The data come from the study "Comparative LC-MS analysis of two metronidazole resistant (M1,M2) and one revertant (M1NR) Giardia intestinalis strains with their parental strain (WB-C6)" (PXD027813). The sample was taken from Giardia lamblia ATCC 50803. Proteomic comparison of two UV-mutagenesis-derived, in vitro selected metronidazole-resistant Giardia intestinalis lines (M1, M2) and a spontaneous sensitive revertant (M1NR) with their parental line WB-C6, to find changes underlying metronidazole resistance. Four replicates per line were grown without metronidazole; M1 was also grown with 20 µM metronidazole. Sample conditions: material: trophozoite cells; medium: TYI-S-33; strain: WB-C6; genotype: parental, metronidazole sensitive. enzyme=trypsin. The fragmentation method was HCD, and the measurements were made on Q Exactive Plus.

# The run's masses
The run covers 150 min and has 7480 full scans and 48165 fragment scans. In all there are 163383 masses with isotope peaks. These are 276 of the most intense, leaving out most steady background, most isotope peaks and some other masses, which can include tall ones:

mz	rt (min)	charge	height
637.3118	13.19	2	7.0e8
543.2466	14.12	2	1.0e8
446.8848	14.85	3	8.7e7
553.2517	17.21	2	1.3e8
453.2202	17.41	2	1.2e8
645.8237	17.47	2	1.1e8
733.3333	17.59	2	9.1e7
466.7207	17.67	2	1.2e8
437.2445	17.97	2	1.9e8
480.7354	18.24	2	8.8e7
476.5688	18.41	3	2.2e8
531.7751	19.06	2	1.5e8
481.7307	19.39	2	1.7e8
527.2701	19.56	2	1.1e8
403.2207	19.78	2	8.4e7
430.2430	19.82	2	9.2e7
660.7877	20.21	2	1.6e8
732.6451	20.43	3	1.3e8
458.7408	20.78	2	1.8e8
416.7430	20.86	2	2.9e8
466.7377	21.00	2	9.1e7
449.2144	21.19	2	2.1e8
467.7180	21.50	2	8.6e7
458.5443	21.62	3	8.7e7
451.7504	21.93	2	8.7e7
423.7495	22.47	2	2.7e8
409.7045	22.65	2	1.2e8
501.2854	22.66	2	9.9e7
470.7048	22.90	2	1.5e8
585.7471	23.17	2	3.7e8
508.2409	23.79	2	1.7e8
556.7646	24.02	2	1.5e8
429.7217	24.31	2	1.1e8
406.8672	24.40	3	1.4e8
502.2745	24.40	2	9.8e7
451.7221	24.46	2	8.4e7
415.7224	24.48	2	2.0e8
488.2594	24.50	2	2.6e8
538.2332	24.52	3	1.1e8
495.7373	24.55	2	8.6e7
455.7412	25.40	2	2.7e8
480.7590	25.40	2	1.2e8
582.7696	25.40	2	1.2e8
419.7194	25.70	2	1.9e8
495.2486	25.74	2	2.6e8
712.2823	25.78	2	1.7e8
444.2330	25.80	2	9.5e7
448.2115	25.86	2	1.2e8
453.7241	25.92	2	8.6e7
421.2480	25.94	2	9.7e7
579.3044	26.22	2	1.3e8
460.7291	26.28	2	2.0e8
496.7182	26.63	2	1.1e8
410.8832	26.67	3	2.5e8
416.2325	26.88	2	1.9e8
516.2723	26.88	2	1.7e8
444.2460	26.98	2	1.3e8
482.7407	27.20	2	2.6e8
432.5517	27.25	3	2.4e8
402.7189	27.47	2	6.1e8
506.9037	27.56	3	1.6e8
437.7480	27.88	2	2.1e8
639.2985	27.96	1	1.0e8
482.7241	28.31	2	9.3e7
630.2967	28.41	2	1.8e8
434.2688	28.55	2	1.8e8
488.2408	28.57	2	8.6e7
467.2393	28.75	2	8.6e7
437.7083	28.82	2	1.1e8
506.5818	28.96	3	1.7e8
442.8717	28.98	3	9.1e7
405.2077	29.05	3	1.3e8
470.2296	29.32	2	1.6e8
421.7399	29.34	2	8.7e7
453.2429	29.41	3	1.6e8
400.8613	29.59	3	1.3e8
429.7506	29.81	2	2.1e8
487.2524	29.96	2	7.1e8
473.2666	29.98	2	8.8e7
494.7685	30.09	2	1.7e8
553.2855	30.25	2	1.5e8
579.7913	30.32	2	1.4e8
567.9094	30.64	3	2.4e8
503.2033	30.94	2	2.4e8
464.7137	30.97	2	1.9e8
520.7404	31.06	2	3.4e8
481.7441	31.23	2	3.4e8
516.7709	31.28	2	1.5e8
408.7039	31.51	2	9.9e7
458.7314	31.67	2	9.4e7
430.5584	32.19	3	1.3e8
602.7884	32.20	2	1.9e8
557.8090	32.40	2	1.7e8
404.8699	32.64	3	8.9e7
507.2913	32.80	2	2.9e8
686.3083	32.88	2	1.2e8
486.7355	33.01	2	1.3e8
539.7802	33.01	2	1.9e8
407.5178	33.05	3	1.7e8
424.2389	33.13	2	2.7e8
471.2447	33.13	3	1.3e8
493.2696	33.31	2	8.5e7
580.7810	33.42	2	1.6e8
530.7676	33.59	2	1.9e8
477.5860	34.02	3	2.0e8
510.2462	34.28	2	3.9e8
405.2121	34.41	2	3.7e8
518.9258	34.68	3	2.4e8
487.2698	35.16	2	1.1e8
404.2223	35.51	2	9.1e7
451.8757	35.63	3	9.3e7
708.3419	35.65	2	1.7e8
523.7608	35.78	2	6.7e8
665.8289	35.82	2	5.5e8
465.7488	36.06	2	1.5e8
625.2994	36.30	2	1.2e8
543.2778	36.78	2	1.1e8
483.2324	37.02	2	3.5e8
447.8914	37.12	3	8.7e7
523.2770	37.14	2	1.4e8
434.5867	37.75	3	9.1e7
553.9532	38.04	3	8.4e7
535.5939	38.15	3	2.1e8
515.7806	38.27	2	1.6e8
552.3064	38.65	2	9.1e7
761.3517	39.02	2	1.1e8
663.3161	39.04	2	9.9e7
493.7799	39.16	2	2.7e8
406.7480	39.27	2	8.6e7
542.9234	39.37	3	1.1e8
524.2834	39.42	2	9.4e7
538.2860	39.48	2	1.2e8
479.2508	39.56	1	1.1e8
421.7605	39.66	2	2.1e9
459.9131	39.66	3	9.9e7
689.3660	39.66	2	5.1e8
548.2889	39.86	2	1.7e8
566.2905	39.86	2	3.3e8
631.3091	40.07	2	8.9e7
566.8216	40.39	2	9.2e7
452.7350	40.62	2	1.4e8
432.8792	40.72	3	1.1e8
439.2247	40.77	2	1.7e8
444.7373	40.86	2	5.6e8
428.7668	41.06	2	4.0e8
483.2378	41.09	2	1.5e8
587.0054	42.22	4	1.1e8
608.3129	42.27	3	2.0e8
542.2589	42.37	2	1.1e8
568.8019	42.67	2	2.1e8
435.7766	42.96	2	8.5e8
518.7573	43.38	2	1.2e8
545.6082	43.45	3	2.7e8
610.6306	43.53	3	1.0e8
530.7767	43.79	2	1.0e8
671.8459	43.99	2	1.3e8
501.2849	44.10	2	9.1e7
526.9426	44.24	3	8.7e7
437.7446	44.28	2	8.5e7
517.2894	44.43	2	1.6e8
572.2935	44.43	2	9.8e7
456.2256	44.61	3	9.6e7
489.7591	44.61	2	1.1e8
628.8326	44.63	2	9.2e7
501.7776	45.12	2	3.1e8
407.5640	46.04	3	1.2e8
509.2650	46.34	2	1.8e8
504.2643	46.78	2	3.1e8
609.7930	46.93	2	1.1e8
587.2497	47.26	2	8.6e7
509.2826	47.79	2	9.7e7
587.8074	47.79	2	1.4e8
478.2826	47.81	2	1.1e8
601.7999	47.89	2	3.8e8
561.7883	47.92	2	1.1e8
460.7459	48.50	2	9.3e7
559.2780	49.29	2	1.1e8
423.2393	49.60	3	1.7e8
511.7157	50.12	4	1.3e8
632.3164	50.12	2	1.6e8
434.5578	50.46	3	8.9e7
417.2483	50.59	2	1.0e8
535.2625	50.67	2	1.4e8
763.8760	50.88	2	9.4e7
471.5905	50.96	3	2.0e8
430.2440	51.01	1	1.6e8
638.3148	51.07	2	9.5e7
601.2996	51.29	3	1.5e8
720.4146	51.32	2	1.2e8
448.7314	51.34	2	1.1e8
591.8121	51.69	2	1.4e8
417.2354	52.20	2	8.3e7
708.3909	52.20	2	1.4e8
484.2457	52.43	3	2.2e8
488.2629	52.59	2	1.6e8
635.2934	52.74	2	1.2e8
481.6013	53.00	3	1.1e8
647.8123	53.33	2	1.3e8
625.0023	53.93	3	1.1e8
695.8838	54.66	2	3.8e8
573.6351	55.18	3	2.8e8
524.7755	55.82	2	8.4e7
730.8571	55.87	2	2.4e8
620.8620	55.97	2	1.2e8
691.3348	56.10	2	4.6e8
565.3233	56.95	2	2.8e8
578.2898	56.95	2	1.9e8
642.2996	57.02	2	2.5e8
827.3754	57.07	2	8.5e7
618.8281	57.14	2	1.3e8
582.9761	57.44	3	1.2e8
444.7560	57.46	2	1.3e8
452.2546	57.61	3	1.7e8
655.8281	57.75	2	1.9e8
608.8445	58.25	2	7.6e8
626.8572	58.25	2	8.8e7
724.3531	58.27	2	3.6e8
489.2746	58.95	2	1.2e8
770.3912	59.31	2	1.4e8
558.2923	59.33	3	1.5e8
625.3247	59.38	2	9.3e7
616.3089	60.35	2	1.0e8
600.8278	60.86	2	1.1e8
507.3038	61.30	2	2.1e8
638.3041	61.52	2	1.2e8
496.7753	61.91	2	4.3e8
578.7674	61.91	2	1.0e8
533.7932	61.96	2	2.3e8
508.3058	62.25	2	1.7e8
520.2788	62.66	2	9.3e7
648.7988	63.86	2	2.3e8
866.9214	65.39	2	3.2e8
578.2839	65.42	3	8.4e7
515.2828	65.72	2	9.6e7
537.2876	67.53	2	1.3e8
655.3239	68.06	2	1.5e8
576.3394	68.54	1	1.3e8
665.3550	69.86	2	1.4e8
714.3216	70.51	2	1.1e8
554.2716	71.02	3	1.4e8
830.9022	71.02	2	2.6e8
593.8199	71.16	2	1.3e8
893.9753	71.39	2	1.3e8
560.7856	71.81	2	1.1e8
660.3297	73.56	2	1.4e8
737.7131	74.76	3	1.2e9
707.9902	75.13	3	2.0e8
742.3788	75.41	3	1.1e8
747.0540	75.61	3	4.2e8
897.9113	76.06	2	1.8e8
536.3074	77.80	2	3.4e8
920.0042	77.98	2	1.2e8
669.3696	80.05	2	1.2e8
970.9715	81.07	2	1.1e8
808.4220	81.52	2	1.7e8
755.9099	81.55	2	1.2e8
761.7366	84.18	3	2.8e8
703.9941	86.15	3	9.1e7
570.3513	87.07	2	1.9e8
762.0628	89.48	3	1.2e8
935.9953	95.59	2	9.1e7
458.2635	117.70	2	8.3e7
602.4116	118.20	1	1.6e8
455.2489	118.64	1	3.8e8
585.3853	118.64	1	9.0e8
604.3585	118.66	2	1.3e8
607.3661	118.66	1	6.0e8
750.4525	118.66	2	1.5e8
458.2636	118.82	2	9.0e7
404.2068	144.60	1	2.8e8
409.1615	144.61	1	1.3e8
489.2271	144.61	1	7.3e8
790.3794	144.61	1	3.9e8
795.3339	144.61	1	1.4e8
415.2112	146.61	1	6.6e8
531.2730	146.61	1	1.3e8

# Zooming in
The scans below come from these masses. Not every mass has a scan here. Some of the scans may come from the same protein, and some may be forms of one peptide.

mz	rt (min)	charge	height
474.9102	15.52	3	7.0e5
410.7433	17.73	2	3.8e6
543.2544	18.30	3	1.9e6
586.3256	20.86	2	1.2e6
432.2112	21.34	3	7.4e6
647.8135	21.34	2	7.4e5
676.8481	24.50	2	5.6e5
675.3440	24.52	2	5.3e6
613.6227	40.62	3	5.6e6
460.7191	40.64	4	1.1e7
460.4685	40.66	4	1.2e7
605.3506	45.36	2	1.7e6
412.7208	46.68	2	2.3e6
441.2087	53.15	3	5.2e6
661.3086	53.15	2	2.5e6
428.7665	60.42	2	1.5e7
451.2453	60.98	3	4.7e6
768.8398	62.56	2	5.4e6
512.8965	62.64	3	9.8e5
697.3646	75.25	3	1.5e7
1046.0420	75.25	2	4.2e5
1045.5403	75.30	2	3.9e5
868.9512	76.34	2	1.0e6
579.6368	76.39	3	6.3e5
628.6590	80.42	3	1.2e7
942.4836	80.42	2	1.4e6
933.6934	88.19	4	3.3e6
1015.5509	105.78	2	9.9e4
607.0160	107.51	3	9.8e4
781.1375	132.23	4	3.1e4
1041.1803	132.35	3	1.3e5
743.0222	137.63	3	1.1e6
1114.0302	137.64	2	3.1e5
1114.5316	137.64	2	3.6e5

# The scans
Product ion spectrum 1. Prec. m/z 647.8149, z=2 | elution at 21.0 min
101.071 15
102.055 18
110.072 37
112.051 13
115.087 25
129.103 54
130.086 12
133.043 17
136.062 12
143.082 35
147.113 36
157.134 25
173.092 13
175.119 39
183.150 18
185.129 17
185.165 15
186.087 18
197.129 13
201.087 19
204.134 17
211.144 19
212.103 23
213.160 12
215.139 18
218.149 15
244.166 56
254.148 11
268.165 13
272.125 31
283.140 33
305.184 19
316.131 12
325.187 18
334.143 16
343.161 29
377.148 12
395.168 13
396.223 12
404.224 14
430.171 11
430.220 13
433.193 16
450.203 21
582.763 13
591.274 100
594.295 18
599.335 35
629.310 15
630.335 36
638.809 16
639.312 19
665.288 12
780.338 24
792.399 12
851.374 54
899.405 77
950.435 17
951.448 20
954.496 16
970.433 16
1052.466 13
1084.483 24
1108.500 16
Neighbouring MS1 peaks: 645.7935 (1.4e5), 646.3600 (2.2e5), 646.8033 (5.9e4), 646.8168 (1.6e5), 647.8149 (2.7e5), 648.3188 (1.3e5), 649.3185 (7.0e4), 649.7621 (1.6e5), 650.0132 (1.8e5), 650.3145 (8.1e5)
First choice: LPNAPHC(+57.02)AETGK [99%]
Protein: Ribosomal protein L34 (GL50803_0036069, A8BMF7)
Marked peaks: 147.113 y1, 204.134 y2, 305.184 y3, 665.288 y6, 899.405 y8, 450.203 y8++, 970.433 y9, 1084.483 y10, 591.274 y11++, 211.144 b2, 325.187 b3, 396.223 b4, 630.335 b6, 129.103 y1-H2O, 130.086 y1-NH3, 582.763 y11-NH3++, 183.150 a2, 638.809 prec-H2O++, 283.140 internal PNA, 102.055 imm(E), 110.072 imm(H), 133.043 imm(C(cam)), 639.312 prec-H2O++ iso1

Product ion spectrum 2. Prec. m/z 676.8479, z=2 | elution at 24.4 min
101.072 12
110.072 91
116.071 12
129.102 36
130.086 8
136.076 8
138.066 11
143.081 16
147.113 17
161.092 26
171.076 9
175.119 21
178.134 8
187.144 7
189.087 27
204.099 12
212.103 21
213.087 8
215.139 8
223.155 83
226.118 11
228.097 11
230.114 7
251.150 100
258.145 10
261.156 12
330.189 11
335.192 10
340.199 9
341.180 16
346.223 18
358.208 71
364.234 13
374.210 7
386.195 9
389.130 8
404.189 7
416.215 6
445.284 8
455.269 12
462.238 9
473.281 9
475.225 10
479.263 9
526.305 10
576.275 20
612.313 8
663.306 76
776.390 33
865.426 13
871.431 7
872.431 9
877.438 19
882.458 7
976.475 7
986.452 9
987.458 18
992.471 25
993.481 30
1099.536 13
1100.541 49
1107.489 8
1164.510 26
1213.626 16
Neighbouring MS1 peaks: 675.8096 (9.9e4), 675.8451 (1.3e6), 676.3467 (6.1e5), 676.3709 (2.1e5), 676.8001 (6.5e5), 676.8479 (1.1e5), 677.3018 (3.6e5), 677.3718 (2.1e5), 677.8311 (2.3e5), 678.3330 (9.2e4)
First choice: HLIDAENAQPNK as its M+3 isotope [70%]; or HLLDAENAQPNK as its M+3 isotope [30%]
Protein: Ankyrin repeat protein 1 (GL50803_00115478, A8BR64)
Marked peaks for the first candidate: 147.113 y1, 261.156 y2, 358.208 y3, 871.431 y8, 986.452 y9, 1099.536 y10, 251.150 b2, 364.234 b3, 479.263 b4, 992.471 b9, 129.102 y1-H2O, 130.086 y1-NH3, 340.199 y3-H2O, 341.180 y3-NH3, 346.223 b3-H2O, 223.155 a2, 101.072 imm(Q), 110.072 imm(H), 872.431 y8 iso1, 987.458 y9 iso1, 993.481 b9 iso1, 1100.541 y10 iso1

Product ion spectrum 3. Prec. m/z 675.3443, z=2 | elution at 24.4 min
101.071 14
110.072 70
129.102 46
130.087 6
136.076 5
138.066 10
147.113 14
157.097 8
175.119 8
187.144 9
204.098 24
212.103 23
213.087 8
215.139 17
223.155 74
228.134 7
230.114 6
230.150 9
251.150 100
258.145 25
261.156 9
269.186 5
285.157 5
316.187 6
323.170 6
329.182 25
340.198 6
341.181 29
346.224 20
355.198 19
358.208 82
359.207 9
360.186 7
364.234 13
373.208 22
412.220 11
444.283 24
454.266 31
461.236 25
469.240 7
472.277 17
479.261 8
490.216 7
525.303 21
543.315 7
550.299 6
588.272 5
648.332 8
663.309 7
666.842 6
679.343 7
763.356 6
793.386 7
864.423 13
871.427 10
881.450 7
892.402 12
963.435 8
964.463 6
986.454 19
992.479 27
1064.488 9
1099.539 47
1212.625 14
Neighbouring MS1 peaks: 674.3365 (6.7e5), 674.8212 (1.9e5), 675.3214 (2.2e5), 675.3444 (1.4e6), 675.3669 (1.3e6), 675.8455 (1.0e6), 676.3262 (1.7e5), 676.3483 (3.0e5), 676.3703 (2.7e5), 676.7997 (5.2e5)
First choice: HLIDAENAQPNK [50%]; or HLLDAENAQPNK [50%]
Protein: Ankyrin repeat protein 1 (GL50803_00115478, A8BR64)
Marked peaks for the first candidate: 147.113 y1, 261.156 y2, 358.208 y3, 871.427 y8, 986.454 y9, 1099.539 y10, 1212.625 y11, 251.150 b2, 364.234 b3, 479.261 b4, 550.299 b5, 679.343 b6, 793.386 b7, 864.423 b8, 992.479 b9, 129.102 y1-H2O, 130.087 y1-NH3, 340.198 y3-H2O, 341.181 y3-NH3, 469.240 y4-NH3, 346.224 b3-H2O, 223.155 a2, 212.103 internal PN, 101.071 imm(Q), 110.072 imm(H)

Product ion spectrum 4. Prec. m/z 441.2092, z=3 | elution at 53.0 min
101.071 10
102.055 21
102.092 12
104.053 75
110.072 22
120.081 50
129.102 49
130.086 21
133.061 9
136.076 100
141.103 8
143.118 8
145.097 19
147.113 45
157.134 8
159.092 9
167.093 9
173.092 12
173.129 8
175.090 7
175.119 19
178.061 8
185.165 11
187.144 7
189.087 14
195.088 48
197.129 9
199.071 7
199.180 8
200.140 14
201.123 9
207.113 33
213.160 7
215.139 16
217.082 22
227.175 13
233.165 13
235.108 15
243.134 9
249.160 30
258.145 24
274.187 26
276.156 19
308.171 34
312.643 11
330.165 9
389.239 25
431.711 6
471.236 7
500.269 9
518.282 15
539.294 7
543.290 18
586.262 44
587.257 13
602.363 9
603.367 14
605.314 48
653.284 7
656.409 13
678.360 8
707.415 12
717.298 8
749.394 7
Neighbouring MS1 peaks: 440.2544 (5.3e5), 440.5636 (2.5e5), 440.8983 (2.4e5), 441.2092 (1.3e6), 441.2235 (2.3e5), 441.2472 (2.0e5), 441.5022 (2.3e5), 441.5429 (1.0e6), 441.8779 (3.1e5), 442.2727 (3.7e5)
First choice: GHLYDMSELEK [99%]
Protein: Ankyrin repeat protein 1 (GL50803_00115478, A8BR64)
Marked peaks: 147.113 y1, 276.156 y2, 389.239 y3, 518.282 y4, 605.314 y5, 195.088 b2, 308.171 b3, 471.236 b4, 586.262 b5, 717.298 b6, 129.102 y1-H2O, 130.086 y1-NH3, 258.145 y2-H2O, 500.269 y4-H2O, 167.093 a2, 189.087 internal SE-CO, 199.071 internal SE-H2O, 215.139 internal EL-CO, 217.082 internal SE, 243.134 internal EL, 330.165 internal SEL, 102.055 imm(E), 104.053 imm(M), 110.072 imm(H), 136.076 imm(Y)

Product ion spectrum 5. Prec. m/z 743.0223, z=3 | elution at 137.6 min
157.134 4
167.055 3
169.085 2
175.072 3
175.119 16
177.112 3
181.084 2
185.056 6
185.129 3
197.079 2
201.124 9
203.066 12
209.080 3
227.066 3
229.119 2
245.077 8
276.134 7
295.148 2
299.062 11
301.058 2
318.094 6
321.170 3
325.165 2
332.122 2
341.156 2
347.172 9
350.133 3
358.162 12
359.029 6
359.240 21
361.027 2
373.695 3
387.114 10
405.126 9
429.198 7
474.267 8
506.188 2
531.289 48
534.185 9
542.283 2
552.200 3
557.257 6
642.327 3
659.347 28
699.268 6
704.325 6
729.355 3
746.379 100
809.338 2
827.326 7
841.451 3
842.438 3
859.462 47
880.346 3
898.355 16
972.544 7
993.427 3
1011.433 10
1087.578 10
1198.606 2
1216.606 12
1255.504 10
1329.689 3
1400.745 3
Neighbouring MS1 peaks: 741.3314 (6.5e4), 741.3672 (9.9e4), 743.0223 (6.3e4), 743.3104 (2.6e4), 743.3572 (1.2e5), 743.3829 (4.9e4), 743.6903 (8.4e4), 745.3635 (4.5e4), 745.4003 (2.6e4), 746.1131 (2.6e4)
First choice: DSDSFFQAIEDILSQGDAIR [99%]
Protein: Ankyrin repeat protein 1 (GL50803_00115478, A8BR64)
Marked peaks: 175.119 y1, 359.240 y3, 474.267 y4, 531.289 y5, 659.347 y6, 746.379 y7, 373.695 y7++, 859.462 y8, 972.544 y9, 1087.578 y10, 1216.606 y11, 1329.689 y12, 1400.745 y13, 203.066 b2, 318.094 b3, 405.126 b4, 552.200 b5, 699.268 b6, 827.326 b7, 898.355 b8, 1011.433 b9, 1255.504 b11, 642.327 y6-NH3, 321.170 y6-H2O++, 729.355 y7-NH3, 841.451 y8-H2O, 842.438 y8-NH3, 1198.606 y11-H2O, 185.056 b2-H2O, 387.114 b4-H2O, 534.185 b5-H2O, 880.346 b8-H2O, 993.427 b9-H2O, 175.072 a2, 157.134 internal AI-CO, 185.129 internal AI, 201.124 internal LS, 227.066 internal ED-H2O, 229.119 internal DI, 245.077 internal ED, 276.134 internal FQ, 332.122 internal DSF-H2O, 347.172 internal FQA, 350.133 internal DSF, 358.162 internal IED, 429.198 internal AIED

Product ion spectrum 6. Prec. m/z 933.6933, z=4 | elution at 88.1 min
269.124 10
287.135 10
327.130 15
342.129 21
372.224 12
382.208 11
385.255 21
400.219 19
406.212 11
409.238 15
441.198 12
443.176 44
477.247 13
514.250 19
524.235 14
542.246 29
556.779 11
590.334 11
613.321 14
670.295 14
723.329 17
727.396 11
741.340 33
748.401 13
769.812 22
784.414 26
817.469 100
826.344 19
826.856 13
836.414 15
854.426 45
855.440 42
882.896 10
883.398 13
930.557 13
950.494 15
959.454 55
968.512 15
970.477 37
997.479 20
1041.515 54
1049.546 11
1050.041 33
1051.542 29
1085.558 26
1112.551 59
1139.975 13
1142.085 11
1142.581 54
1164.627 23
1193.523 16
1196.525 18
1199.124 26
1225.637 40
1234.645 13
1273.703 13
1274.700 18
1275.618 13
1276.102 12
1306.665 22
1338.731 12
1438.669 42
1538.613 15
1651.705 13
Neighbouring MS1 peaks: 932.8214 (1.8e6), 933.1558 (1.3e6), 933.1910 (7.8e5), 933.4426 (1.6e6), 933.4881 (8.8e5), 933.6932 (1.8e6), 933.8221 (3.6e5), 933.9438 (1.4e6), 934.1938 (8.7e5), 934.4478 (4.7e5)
First choice: TPEDVGAAIPDNPSC(+57.02)GDHEGSTALILAADAGHLAC(+57.02)VK as its M+2 isotope [99%]
Protein: Ankyrin repeat protein 1 (GL50803_00115478, A8BR64)
Marked peaks: 406.212 y3, 477.247 y4, 590.334 y5, 727.396 y6, 784.414 y7, 970.477 y9, 1041.515 y10, 1112.551 y11, 556.779 y11++, 1225.637 y12, 613.321 y12++, 1338.731 y13, 1275.618 y25++, 1438.669 y28++, 959.454 y28+++, 443.176 b4, 542.246 b5, 741.340 b8, 854.426 b9, 1139.975 b23++, 1196.525 b24++, 524.235 b5-H2O, 723.329 b8-H2O, 836.414 b9-H2O, 514.250 a5, 327.130 internal PDN, 342.129 internal PED, 441.198 internal PEDV

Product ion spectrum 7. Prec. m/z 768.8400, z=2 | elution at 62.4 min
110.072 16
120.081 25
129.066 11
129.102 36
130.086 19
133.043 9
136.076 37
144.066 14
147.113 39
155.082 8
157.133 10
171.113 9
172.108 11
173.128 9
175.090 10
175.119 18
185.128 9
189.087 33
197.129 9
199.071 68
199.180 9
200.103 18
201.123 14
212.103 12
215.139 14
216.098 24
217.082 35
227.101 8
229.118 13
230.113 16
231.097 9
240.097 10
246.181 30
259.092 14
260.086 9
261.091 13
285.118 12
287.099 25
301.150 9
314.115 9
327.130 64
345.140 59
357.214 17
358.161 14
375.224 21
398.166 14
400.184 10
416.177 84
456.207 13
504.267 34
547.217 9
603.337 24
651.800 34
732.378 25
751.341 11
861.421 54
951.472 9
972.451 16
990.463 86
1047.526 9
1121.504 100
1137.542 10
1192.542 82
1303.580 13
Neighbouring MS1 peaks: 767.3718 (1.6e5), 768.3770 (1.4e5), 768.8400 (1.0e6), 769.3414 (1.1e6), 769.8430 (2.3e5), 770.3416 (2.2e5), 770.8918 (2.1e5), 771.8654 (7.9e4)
First choice: DTQAMEEEVEEVK [99%]
Protein: Ankyrin repeat protein 1 (GL50803_00115478, A8BR64)
Marked peaks: 147.113 y1, 246.181 y2, 375.224 y3, 504.267 y4, 603.337 y5, 732.378 y6, 861.421 y7, 990.463 y8, 1121.504 y9, 1192.542 y10, 217.082 b2, 345.140 b3, 416.177 b4, 547.217 b5, 129.102 y1-H2O, 130.086 y1-NH3, 357.214 y3-H2O, 972.451 y8-H2O, 1303.580 y11-NH3, 651.800 y11-H2O++, 199.071 b2-H2O, 327.130 b3-H2O, 398.166 b4-H2O, 189.087 a2, 172.108 internal QA-CO, 200.103 internal QA, 201.123 internal EV-CO, 212.103 internal TQ-H2O, 229.118 internal EV, 230.113 internal TQ, 231.097 internal EE-CO, 259.092 internal EE, 261.091 internal ME, 301.150 internal TQA, 358.161 internal EEV

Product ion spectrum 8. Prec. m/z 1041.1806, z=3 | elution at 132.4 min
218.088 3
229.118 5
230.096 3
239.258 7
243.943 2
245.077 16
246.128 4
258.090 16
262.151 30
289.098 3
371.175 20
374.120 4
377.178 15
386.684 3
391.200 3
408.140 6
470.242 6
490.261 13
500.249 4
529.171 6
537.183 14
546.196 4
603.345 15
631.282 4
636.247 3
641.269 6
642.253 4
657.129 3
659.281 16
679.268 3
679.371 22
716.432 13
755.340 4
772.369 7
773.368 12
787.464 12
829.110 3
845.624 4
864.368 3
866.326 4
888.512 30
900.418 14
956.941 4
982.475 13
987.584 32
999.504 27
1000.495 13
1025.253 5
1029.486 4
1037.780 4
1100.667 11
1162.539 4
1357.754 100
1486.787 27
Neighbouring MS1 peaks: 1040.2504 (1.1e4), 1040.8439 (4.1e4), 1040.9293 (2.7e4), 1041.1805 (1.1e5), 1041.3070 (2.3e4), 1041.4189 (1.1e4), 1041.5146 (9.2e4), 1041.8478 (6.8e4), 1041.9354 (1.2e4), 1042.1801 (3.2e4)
First choice: QC(+57.02)QEILQVYEDEVEPC(+57.02)IVTALILDSR as its M+1 isotope [99%]
Protein: Ankyrin repeat protein 1 (GL50803_00115478, A8BR64)
Marked peaks: 262.151 y2, 377.178 y3, 490.261 y4, 603.345 y5, 716.432 y6, 787.464 y7, 888.512 y8, 987.584 y9, 1100.667 y10, 1357.754 y12, 679.371 y12++, 1486.787 y13, 289.098 b2, 546.196 b4, 659.281 b5, 772.369 b6, 900.418 b7, 999.504 b8, 1162.539 b9, 529.171 b4-NH3, 641.269 b5-H2O, 642.253 b5-NH3, 755.340 b6-NH3, 982.475 b8-NH3, 631.282 a5, 229.118 internal EV, 230.096 internal PC(+57.02)-CO, 245.077 internal ED, 258.090 internal PC(+57.02), 371.175 internal PC(+57.02)I, 374.120 internal EDE, 408.140 internal YED, 470.242 internal PC(+57.02)IV, 537.183 internal YEDE, 773.368 b6 iso1

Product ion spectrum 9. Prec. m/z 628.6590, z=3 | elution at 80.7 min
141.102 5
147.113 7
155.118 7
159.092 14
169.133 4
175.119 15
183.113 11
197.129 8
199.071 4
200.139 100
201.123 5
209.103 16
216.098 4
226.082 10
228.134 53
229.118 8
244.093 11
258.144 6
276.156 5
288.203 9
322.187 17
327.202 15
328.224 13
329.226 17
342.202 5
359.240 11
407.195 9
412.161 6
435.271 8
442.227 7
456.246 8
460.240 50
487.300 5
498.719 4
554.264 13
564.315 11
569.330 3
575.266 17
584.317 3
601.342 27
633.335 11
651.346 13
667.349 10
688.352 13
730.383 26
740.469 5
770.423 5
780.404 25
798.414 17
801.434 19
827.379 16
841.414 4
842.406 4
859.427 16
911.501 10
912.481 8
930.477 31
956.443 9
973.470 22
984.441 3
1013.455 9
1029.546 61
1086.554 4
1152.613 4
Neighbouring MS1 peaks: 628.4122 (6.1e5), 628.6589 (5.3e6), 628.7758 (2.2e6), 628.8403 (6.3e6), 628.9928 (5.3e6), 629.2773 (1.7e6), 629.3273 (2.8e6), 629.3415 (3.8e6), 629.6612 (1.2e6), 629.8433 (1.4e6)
First choice: AHILESFLNEENQALR [99%]
Protein: Ribosomal protein L34 (GL50803_0036069, A8BMF7)
Marked peaks: 175.119 y1, 288.203 y2, 359.240 y3, 487.300 y4, 601.342 y5, 730.383 y6, 859.427 y7, 973.470 y8, 1086.554 y9, 209.103 b2, 322.187 b3, 435.271 b4, 564.315 b5, 651.346 b6, 798.414 b7, 911.501 b8, 584.317 y5-NH3, 841.414 y7-H2O, 842.406 y7-NH3, 956.443 y8-NH3, 633.335 b6-H2O, 780.404 b7-H2O, 770.423 a7

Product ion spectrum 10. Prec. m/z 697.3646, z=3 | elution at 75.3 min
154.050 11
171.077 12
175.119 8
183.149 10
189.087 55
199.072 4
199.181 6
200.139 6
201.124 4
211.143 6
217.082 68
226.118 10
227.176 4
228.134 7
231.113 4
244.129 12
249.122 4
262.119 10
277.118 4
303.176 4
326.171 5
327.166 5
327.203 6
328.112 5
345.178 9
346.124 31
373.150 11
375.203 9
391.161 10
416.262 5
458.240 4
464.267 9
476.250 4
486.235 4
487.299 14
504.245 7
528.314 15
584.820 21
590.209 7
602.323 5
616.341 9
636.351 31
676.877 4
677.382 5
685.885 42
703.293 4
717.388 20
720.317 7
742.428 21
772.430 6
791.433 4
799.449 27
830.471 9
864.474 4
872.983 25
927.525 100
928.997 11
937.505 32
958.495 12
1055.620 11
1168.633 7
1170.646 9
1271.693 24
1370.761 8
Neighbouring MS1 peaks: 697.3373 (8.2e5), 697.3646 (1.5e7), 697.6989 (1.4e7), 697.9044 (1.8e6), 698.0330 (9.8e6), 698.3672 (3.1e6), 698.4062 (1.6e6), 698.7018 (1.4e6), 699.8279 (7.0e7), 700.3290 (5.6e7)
First choice: SEEFNLVTDKPLTEAIQR [99%]
Protein: Ankyrin repeat protein 1 (GL50803_00115478, A8BR64)
Marked peaks: 175.119 y1, 303.176 y2, 416.262 y3, 487.299 y4, 616.341 y5, 717.388 y6, 830.471 y7, 927.525 y8, 464.267 y8++, 1055.620 y9, 528.314 y9++, 1170.646 y10, 1271.693 y11, 636.351 y11++, 1370.761 y12, 685.885 y12++, 742.428 y13++, 799.449 y14++, 872.983 y15++, 937.505 y16++, 217.082 b2, 346.124 b3, 720.317 b6, 676.877 y12-H2O++, 864.474 y15-NH3++, 928.997 y16-NH3++, 199.072 b2-H2O, 328.112 b3-H2O, 590.209 b5-NH3, 703.293 b6-NH3, 189.087 a2, 183.149 internal PL-CO, 200.139 internal NL-CO, 201.124 internal VT, 211.143 internal PL, 228.134 internal NL, 244.129 internal DK, 249.122 internal EF-CO, 262.119 internal FN, 277.118 internal EF, 327.166 internal TDK-H2O, 327.203 internal NLV, 345.178 internal TDK, 373.150 internal EFN-H2O, 375.203 internal FNL, 391.161 internal EFN, 504.245 internal EFNL, 677.382 y12-H2O++ iso1

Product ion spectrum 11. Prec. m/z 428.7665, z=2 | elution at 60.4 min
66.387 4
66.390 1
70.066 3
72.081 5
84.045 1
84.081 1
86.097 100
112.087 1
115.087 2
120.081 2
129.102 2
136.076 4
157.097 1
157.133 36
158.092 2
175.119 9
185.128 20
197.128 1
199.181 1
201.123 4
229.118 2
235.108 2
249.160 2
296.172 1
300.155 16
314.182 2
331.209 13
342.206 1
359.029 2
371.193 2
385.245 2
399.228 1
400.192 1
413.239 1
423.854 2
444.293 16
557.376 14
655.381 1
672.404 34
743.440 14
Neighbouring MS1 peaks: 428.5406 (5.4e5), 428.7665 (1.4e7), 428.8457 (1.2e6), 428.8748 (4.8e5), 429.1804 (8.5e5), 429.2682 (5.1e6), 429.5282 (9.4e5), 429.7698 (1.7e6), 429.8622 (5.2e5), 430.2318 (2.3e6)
First choice: LADLLGVR [99%]
Protein: Ankyrin repeat protein 1 (GL50803_00115478, A8BR64)
Marked peaks: 175.119 y1, 331.209 y3, 444.293 y4, 557.376 y5, 672.404 y6, 743.440 y7, 185.128 b2, 300.155 b3, 413.239 b4, 158.092 y1-NH3, 314.182 y3-NH3, 655.381 y6-NH3, 157.133 a2, 385.245 a4, 129.102 internal GV-CO, 157.097 internal GV, 201.123 internal DL-CO, 229.118 internal DL, 72.081 imm(V), 86.097 imm(L/I), 112.087 imm(R-NH3)

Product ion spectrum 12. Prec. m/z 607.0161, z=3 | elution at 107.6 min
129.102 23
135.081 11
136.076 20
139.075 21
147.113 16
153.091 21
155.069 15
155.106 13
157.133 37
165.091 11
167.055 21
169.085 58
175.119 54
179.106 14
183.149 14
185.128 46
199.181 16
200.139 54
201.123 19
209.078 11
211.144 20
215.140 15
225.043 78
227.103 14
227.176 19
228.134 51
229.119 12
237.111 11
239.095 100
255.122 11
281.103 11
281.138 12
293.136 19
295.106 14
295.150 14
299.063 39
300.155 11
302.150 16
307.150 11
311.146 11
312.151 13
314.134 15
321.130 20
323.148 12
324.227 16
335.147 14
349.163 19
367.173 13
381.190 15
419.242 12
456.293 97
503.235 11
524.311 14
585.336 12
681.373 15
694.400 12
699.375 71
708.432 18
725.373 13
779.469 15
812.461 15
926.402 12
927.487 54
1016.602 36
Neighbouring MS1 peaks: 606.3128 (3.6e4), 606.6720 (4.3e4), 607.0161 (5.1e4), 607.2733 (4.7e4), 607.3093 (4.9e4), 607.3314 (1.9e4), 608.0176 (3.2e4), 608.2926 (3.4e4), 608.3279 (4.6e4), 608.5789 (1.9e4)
First choice: LAEPLLAALDLNEPALR [99%]
Protein: Ankyrin repeat protein 1 (GL50803_00115478, A8BR64)
Marked peaks: 175.119 y1, 456.293 y4, 585.336 y5, 699.375 y6, 812.461 y7, 927.487 y8, 185.128 b2, 524.311 b5, 708.432 b7, 779.469 b8, 681.373 y6-H2O, 157.133 a2, 300.155 internal ALD, 324.227 internal PLL

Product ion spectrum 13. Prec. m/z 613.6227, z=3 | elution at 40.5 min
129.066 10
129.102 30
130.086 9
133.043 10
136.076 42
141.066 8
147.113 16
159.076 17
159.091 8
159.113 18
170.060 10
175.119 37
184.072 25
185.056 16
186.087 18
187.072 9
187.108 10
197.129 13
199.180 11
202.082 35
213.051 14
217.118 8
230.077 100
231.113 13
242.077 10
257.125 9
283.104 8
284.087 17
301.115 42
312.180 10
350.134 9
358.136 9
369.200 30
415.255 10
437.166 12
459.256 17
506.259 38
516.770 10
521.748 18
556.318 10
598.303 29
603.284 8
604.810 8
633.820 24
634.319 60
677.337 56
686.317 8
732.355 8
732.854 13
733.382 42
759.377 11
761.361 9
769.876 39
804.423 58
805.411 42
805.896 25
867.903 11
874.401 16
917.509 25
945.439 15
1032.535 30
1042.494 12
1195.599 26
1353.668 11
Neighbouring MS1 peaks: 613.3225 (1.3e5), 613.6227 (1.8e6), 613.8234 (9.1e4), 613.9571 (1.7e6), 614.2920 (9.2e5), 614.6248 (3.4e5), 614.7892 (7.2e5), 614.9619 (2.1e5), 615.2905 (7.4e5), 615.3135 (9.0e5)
First choice: NDAGQSAYDIAVQHGHR [99%]
Protein: Ankyrin repeat protein 1 (GL50803_00115478, A8BR64)
Marked peaks: 175.119 y1, 312.180 y2, 369.200 y3, 506.259 y4, 634.319 y5, 733.382 y6, 804.423 y7, 917.509 y8, 459.256 y8++, 1032.535 y9, 516.770 y9++, 1195.599 y10, 598.303 y10++, 633.820 y11++, 1353.668 y12, 677.337 y12++, 769.876 y14++, 230.077 b2, 301.115 b3, 358.136 b4, 732.355 y13-H2O++, 732.854 y13-NH3++, 761.361 y14-NH3++, 213.051 b2-NH3, 283.104 b3-H2O, 284.087 b3-NH3, 202.082 a2, 129.066 internal AG, 141.066 internal SA-H2O, 159.076 internal SA, 186.087 internal GQ, 187.072 internal DA, 257.125 internal AGQ, 350.134 internal AYD, 437.166 internal SAYD, 136.076 imm(Y)

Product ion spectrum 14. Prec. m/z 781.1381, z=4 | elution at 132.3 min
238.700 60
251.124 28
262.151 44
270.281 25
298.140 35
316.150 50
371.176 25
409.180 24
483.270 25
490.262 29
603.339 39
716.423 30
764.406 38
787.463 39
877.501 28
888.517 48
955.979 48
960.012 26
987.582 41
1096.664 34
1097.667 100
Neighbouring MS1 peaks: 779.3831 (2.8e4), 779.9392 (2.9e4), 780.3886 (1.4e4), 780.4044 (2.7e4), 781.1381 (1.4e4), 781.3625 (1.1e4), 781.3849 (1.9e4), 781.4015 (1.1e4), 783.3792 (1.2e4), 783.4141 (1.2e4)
First choice: QC(+57.02)QEILQVYEDEVEPC(+57.02)IVTALILDSR as its M+1 isotope [90%]
Protein: Ankyrin repeat protein 1 (GL50803_00115478, A8BR64)
Marked peaks: 262.151 y2, 490.262 y4, 603.339 y5, 716.423 y6, 787.463 y7, 888.517 y8, 987.582 y9, 298.140 internal LDS-H2O, 316.150 internal LDS, 371.176 internal PC(+57.02)I

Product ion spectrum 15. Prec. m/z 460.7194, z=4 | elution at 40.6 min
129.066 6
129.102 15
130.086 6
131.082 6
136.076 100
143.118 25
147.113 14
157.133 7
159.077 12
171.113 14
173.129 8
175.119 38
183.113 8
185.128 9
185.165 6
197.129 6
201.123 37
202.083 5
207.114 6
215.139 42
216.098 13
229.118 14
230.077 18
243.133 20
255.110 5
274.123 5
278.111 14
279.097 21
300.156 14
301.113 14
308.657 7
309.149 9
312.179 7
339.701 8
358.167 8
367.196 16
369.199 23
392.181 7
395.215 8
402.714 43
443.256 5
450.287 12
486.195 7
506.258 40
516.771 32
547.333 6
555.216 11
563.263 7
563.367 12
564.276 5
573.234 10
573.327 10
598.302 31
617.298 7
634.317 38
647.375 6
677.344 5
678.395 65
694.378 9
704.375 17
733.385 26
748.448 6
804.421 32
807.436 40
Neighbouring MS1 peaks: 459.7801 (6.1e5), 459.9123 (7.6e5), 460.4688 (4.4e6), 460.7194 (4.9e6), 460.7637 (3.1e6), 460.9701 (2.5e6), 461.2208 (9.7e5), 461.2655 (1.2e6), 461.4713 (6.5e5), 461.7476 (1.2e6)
First choice: NDAGQSAYDIAVQHGHR as its M+1 isotope [99%]
Protein: Ankyrin repeat protein 1 (GL50803_00115478, A8BR64)
Marked peaks: 175.119 y1, 312.179 y2, 369.199 y3, 506.258 y4, 634.317 y5, 733.385 y6, 367.196 y6++, 804.421 y7, 402.714 y7++, 516.771 y9++, 598.302 y10++, 230.077 b2, 301.113 b3, 486.195 b5, 309.149 y5-NH3++, 555.216 b6-H2O, 202.083 a2, 129.066 internal AG, 131.082 internal SA-CO, 143.118 internal AV-CO, 157.133 internal IA-CO, 159.077 internal SA, 171.113 internal AV, 185.128 internal IA, 201.123 internal DI-CO, 216.098 internal QS, 229.118 internal DI, 279.097 internal YD, 300.156 internal DIA, 392.181 internal YDI, 136.076 imm(Y)

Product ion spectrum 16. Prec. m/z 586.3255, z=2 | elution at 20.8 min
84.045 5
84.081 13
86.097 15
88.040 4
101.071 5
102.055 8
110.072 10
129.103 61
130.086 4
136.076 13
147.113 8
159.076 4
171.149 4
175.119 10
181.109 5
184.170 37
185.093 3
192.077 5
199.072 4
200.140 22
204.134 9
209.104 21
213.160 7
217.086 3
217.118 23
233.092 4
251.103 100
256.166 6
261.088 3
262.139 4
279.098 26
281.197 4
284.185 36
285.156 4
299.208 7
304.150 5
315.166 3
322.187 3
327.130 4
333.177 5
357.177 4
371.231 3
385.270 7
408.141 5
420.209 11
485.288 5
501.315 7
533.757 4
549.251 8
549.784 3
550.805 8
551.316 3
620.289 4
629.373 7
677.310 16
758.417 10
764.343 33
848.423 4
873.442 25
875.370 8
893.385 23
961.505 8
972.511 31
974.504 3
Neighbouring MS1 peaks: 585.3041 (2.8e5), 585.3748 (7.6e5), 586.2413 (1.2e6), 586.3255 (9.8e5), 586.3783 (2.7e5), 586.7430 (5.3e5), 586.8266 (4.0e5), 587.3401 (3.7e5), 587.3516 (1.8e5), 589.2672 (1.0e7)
First choice: AKVDEQAAAIR [99%]
Protein: Ankyrin repeat protein 1 (GL50803_00115478, A8BR64)
Marked peaks: 175.119 y1, 501.315 y5, 629.373 y6, 758.417 y7, 873.442 y8, 972.511 y9, 550.805 y10++, 200.140 b2, 299.208 b3, 281.197 b3-H2O, 84.045 imm(E-H2O), 84.081 imm(K-NH3), 86.097 imm(L/I), 88.040 imm(D), 101.071 imm(Q), 102.055 imm(E)

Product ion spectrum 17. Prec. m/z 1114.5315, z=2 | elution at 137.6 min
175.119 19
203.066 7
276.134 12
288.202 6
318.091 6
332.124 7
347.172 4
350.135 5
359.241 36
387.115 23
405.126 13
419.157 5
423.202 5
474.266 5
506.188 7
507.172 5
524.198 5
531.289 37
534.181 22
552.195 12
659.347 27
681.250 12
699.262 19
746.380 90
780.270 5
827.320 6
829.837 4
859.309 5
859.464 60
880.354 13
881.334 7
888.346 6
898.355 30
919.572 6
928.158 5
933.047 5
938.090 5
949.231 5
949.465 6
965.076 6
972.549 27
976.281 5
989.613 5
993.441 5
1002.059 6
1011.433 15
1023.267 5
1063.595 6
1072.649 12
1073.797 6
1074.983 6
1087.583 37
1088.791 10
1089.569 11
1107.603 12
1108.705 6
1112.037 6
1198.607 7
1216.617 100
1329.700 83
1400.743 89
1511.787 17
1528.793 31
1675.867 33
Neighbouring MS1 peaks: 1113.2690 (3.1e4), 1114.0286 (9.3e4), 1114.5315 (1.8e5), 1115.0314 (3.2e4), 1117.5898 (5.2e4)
First choice: DSDSFFQAIEDILSQGDAIR as its M+1 isotope [99%]
Protein: Ankyrin repeat protein 1 (GL50803_00115478, A8BR64)
Marked peaks: 175.119 y1, 288.202 y2, 359.241 y3, 474.266 y4, 531.289 y5, 659.347 y6, 746.380 y7, 859.464 y8, 972.549 y9, 1087.583 y10, 1216.617 y11, 1329.700 y12, 1400.743 y13, 1528.793 y14, 1675.867 y15, 203.066 b2, 318.091 b3, 405.126 b4, 552.195 b5, 699.262 b6, 827.320 b7, 898.355 b8, 1011.433 b9, 1198.607 y11-H2O, 387.115 b4-H2O, 534.181 b5-H2O, 681.250 b6-H2O, 880.354 b8-H2O, 881.334 b8-NH3, 993.441 b9-H2O, 524.198 a5, 276.134 internal FQ, 332.124 internal DSF-H2O, 347.172 internal FQA, 350.135 internal DSF, 423.202 internal FFQ

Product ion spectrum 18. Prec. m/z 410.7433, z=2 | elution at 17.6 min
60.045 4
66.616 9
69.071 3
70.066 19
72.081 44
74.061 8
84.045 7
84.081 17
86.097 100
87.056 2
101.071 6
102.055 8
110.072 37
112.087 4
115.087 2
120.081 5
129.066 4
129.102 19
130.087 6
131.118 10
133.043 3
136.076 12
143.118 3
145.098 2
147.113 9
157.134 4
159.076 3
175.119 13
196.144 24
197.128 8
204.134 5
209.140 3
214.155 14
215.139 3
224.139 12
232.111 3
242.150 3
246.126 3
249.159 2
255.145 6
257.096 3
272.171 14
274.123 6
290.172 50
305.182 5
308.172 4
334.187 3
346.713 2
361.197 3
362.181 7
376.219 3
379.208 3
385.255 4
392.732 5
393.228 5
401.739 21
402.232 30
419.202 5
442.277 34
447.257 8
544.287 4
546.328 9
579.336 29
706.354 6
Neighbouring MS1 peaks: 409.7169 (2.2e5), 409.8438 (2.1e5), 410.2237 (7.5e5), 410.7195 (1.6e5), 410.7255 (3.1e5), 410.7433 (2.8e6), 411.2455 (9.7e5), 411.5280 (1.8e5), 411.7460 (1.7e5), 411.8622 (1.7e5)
First choice: QIHGIPR [98%]
Protein: Ribosomal protein L34 (GL50803_0036069, A8BMF7)
Marked peaks: 175.119 y1, 272.171 y2, 385.255 y3, 442.277 y4, 579.336 y5, 290.172 y5++, 346.713 y6++, 242.150 b2, 379.208 b3, 255.145 y2-NH3, 224.139 b2-H2O, 361.197 b3-H2O, 362.181 b3-NH3, 419.202 b4-NH3, 101.071 a1, 214.155 a2, 401.739 prec-H2O++, 402.232 prec-NH3++, 308.172 internal IHG, 70.066 imm(P), 84.045 imm(Q-NH3), 86.097 imm(L/I), 110.072 imm(H), 112.087 imm(R-NH3)

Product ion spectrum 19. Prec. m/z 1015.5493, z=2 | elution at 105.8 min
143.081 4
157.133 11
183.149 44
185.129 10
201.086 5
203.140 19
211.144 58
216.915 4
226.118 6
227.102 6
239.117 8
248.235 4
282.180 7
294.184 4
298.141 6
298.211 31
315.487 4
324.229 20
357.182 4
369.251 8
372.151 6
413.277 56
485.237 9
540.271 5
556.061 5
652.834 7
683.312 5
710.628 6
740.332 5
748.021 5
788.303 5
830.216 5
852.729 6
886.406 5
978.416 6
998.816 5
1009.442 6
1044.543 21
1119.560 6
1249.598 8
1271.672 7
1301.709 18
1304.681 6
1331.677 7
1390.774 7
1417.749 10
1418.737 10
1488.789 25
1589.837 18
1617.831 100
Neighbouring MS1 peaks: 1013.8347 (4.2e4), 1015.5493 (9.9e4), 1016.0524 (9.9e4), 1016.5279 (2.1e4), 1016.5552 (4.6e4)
First choice: ALLAFDQERPYLAEPLLA [99%]
Protein: Ankyrin repeat protein 1 (GL50803_00115478, A8BR64)
Marked peaks: 203.140 y2, 413.277 y4, 185.129 b2, 298.211 b3, 369.251 b4, 1044.543 b9, 652.834 b11++, 1417.749 b12, 1488.789 b13, 1617.831 b14, 157.133 a2, 1589.837 a14, 183.149 internal PL-CO, 201.086 internal AE, 211.144 internal PL, 227.102 internal EP, 298.141 internal AEP, 324.229 internal PLL

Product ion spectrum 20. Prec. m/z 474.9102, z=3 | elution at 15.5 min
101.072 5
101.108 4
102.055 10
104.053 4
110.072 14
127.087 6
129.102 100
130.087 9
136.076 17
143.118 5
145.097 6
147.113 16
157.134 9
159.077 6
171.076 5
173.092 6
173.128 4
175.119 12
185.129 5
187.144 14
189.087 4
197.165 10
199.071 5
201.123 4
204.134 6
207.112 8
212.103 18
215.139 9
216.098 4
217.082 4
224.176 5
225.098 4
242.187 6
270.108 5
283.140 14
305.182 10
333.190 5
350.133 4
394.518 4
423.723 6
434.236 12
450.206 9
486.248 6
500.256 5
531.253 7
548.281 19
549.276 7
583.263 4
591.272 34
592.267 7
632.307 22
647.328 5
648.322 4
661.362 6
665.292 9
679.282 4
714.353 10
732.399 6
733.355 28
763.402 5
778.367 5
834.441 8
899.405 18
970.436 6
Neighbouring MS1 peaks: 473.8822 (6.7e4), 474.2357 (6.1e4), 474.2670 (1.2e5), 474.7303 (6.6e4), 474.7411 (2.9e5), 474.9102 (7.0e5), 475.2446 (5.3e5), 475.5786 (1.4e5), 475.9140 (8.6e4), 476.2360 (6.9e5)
Relative to scan 1, the neutral mass is about 128.09 Da heavier. Shared peaks include that scan's y1, y2, y3, y6, y8, y8++, y9 and y11++.
First choice: KLPNAPHC(+57.02)AETGK [99%]
Protein: Ribosomal protein L34 (GL50803_0036069, A8BMF7)
Marked peaks: 147.113 y1, 204.134 y2, 305.182 y3, 665.292 y6, 899.405 y8, 450.206 y8++, 970.436 y9, 591.272 y11++, 394.518 y11+++, 242.187 b2, 129.102 y1-H2O, 130.087 y1-NH3, 224.176 b2-H2O, 486.248 b9-H2O++, 101.108 a1, 283.140 internal PNA, 102.055 imm(E), 110.072 imm(H)

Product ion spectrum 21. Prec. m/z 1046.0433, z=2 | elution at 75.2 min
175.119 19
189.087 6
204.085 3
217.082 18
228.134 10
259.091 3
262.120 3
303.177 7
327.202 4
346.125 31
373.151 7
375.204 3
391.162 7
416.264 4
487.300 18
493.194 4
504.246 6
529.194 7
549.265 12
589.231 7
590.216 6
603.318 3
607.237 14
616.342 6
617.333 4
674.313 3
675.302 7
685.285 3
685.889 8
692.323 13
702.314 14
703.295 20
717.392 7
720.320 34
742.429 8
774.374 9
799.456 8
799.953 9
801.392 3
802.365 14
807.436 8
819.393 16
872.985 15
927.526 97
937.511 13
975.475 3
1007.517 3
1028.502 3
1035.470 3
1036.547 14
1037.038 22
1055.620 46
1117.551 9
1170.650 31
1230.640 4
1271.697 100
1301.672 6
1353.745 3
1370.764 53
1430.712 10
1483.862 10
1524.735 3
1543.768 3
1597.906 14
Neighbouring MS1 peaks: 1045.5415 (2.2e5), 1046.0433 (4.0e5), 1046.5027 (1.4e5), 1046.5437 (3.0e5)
First choice: SEEFNLVTDKPLTEAIQR as its M+1 isotope [99%]
Protein: Ankyrin repeat protein 1 (GL50803_00115478, A8BR64)
Marked peaks: 175.119 y1, 303.177 y2, 416.264 y3, 487.300 y4, 616.342 y5, 717.392 y6, 927.526 y8, 1055.620 y9, 1170.650 y10, 1271.697 y11, 1370.764 y12, 685.889 y12++, 1483.862 y13, 742.429 y13++, 1597.906 y14, 799.456 y14++, 872.985 y15++, 937.511 y16++, 217.082 b2, 346.125 b3, 493.194 b4, 607.237 b5, 720.320 b6, 819.393 b7, 1035.470 b9, 1353.745 y12-NH3, 589.231 b5-H2O, 590.216 b5-NH3, 702.314 b6-H2O, 703.295 b6-NH3, 802.365 b7-NH3, 189.087 a2, 692.323 a6, 1036.547 prec-H2O++, 1037.038 prec-NH3++, 228.134 internal NL, 259.091 internal EE, 262.120 internal FN, 327.202 internal NLV, 373.151 internal EFN-H2O, 375.204 internal FNL, 391.162 internal EFN, 504.246 internal EFNL, 799.953 y14++ iso1

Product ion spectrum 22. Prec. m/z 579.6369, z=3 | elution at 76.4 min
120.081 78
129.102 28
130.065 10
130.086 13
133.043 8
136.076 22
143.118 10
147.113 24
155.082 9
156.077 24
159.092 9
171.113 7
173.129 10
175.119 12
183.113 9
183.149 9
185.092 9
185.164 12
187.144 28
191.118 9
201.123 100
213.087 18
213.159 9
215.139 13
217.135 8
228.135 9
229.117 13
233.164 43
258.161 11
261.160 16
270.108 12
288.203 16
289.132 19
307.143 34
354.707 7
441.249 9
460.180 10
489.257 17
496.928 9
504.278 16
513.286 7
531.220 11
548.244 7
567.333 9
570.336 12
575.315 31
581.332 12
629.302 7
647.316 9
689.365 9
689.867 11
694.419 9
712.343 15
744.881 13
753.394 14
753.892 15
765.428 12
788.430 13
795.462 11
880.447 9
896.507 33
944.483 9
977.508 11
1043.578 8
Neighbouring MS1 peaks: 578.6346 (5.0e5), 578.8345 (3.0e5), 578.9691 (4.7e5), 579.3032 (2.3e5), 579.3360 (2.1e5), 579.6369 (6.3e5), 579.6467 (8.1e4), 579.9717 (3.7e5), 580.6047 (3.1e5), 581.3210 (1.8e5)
First choice: QYQGAVLPDGPGLTALH [99%]
Protein: Ankyrin repeat protein 1 (GL50803_00115478, A8BR64)
Marked peaks: 156.077 y1, 441.249 y4, 354.707 y7++, 765.428 y8, 880.447 y9, 977.508 y10, 489.257 y10++, 548.244 b5, 647.316 b6, 460.180 b4-NH3, 531.220 b5-NH3, 629.302 b6-H2O, 136.076 imm(Y)

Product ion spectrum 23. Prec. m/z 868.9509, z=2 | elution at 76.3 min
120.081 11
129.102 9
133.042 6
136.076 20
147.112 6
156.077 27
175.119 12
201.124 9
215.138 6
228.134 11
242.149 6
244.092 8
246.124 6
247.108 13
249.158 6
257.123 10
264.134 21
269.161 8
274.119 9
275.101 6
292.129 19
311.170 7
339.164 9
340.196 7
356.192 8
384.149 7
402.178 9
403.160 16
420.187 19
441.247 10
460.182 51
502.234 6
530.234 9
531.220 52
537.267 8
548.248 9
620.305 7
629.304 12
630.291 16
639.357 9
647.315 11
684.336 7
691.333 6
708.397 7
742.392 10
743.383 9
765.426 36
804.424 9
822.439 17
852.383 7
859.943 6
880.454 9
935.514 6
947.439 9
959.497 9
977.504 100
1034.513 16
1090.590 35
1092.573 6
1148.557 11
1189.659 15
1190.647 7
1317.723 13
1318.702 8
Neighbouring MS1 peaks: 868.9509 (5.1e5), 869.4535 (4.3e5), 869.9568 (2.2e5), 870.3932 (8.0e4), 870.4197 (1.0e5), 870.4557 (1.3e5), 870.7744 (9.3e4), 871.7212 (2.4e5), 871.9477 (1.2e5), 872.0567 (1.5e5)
Same neutral mass as scan 22, at another charge and at about the same time. Recurring here: that scan's b5, b6, y1, y4, y8, y9 and y10.
First choice: QYQGAVLPDGPGLTALH [99%]
Protein: Ankyrin repeat protein 1 (GL50803_00115478, A8BR64)
Marked peaks: 156.077 y1, 269.161 y2, 340.196 y3, 441.247 y4, 708.397 y7, 765.426 y8, 880.454 y9, 977.504 y10, 1090.590 y11, 1189.659 y12, 1317.723 y14, 292.129 b2, 420.187 b3, 548.248 b5, 647.315 b6, 959.497 y10-H2O, 274.119 b2-H2O, 275.101 b2-NH3, 402.178 b3-H2O, 403.160 b3-NH3, 460.182 b4-NH3, 530.234 b5-H2O, 531.220 b5-NH3, 629.304 b6-H2O, 630.291 b6-NH3, 742.392 b7-H2O, 264.134 a2, 859.943 prec-H2O++, 215.138 internal LT, 228.134 internal GAV, 257.123 internal QGA, 356.192 internal QGAV, 537.267 internal PDGPGL, 136.076 imm(Y)

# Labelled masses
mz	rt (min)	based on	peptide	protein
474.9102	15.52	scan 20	KLPNAPHC(+57.02)AETGK	Ribosomal protein L34 (A8BMF7)
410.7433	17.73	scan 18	QIHGIPR	Ribosomal protein L34 (A8BMF7)
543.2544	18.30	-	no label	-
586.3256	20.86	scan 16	AKVDEQAAAIR	Ankyrin repeat protein 1 (A8BR64)
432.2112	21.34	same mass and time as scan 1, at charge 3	LPNAPHC(+57.02)AETGK	Ribosomal protein L34 (A8BMF7)
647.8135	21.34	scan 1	LPNAPHC(+57.02)AETGK	Ribosomal protein L34 (A8BMF7)
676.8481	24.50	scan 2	HLIDAENAQPNK as its M+3 isotope (I or L uncertain)	Ankyrin repeat protein 1 (A8BR64)
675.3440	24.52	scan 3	HLIDAENAQPNK (I or L uncertain)	Ankyrin repeat protein 1 (A8BR64)
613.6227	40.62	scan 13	NDAGQSAYDIAVQHGHR	Ankyrin repeat protein 1 (A8BR64)
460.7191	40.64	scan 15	NDAGQSAYDIAVQHGHR as its M+1 isotope	Ankyrin repeat protein 1 (A8BR64)
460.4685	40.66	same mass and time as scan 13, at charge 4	NDAGQSAYDIAVQHGHR	Ankyrin repeat protein 1 (A8BR64)
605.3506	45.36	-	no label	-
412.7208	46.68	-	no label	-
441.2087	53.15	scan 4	GHLYDMSELEK	Ankyrin repeat protein 1 (A8BR64)
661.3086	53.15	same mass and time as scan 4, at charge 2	GHLYDMSELEK	Ankyrin repeat protein 1 (A8BR64)
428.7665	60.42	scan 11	LADLLGVR	Ankyrin repeat protein 1 (A8BR64)
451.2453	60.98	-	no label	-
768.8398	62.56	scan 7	DTQAMEEEVEEVK	Ankyrin repeat protein 1 (A8BR64)
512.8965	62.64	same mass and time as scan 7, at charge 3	DTQAMEEEVEEVK	Ankyrin repeat protein 1 (A8BR64)
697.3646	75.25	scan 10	SEEFNLVTDKPLTEAIQR	Ankyrin repeat protein 1 (A8BR64)
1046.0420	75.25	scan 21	SEEFNLVTDKPLTEAIQR as its M+1 isotope	Ankyrin repeat protein 1 (A8BR64)
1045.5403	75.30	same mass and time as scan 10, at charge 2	SEEFNLVTDKPLTEAIQR	Ankyrin repeat protein 1 (A8BR64)
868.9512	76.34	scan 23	QYQGAVLPDGPGLTALH	Ankyrin repeat protein 1 (A8BR64)
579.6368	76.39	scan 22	QYQGAVLPDGPGLTALH	Ankyrin repeat protein 1 (A8BR64)
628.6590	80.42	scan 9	AHILESFLNEENQALR	Ribosomal protein L34 (A8BMF7)
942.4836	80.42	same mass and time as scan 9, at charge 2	AHILESFLNEENQALR	Ribosomal protein L34 (A8BMF7)
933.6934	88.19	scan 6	TPEDVGAAIPDNPSC(+57.02)GDHEGSTALILAADAGHLAC(+57.02)VK as its M+2 isotope	Ankyrin repeat protein 1 (A8BR64)
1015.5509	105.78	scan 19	ALLAFDQERPYLAEPLLA	Ankyrin repeat protein 1 (A8BR64)
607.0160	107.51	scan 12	LAEPLLAALDLNEPALR	Ankyrin repeat protein 1 (A8BR64)
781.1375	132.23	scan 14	QC(+57.02)QEILQVYEDEVEPC(+57.02)IVTALILDSR as its M+1 isotope	Ankyrin repeat protein 1 (A8BR64)
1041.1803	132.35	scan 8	QC(+57.02)QEILQVYEDEVEPC(+57.02)IVTALILDSR as its M+1 isotope	Ankyrin repeat protein 1 (A8BR64)
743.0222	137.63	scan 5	DSDSFFQAIEDILSQGDAIR	Ankyrin repeat protein 1 (A8BR64)
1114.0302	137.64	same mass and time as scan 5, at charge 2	DSDSFFQAIEDILSQGDAIR	Ankyrin repeat protein 1 (A8BR64)
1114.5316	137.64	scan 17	DSDSFFQAIEDILSQGDAIR as its M+1 isotope	Ankyrin repeat protein 1 (A8BR64)

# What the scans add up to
- Scans 1, 9, 18 and 20: 4 peptides of Ribosomal protein L34 (GL50803_0036069, A8BMF7). These scans cover residues 38-57 and 85-100 of its 120 residues.
- Scans 2, 3, 4, 5, 6, 7, 8, 10, 11, 12, 13, 14, 15, 16, 17, 19, 21, 22 and 23: 13 peptides of Ankyrin repeat protein 1 (GL50803_00115478, A8BR64). These scans cover residues 32-48, 130-157, 227-275, 343-431, 452-462, 466-476 and 491-503 of its 739 residues.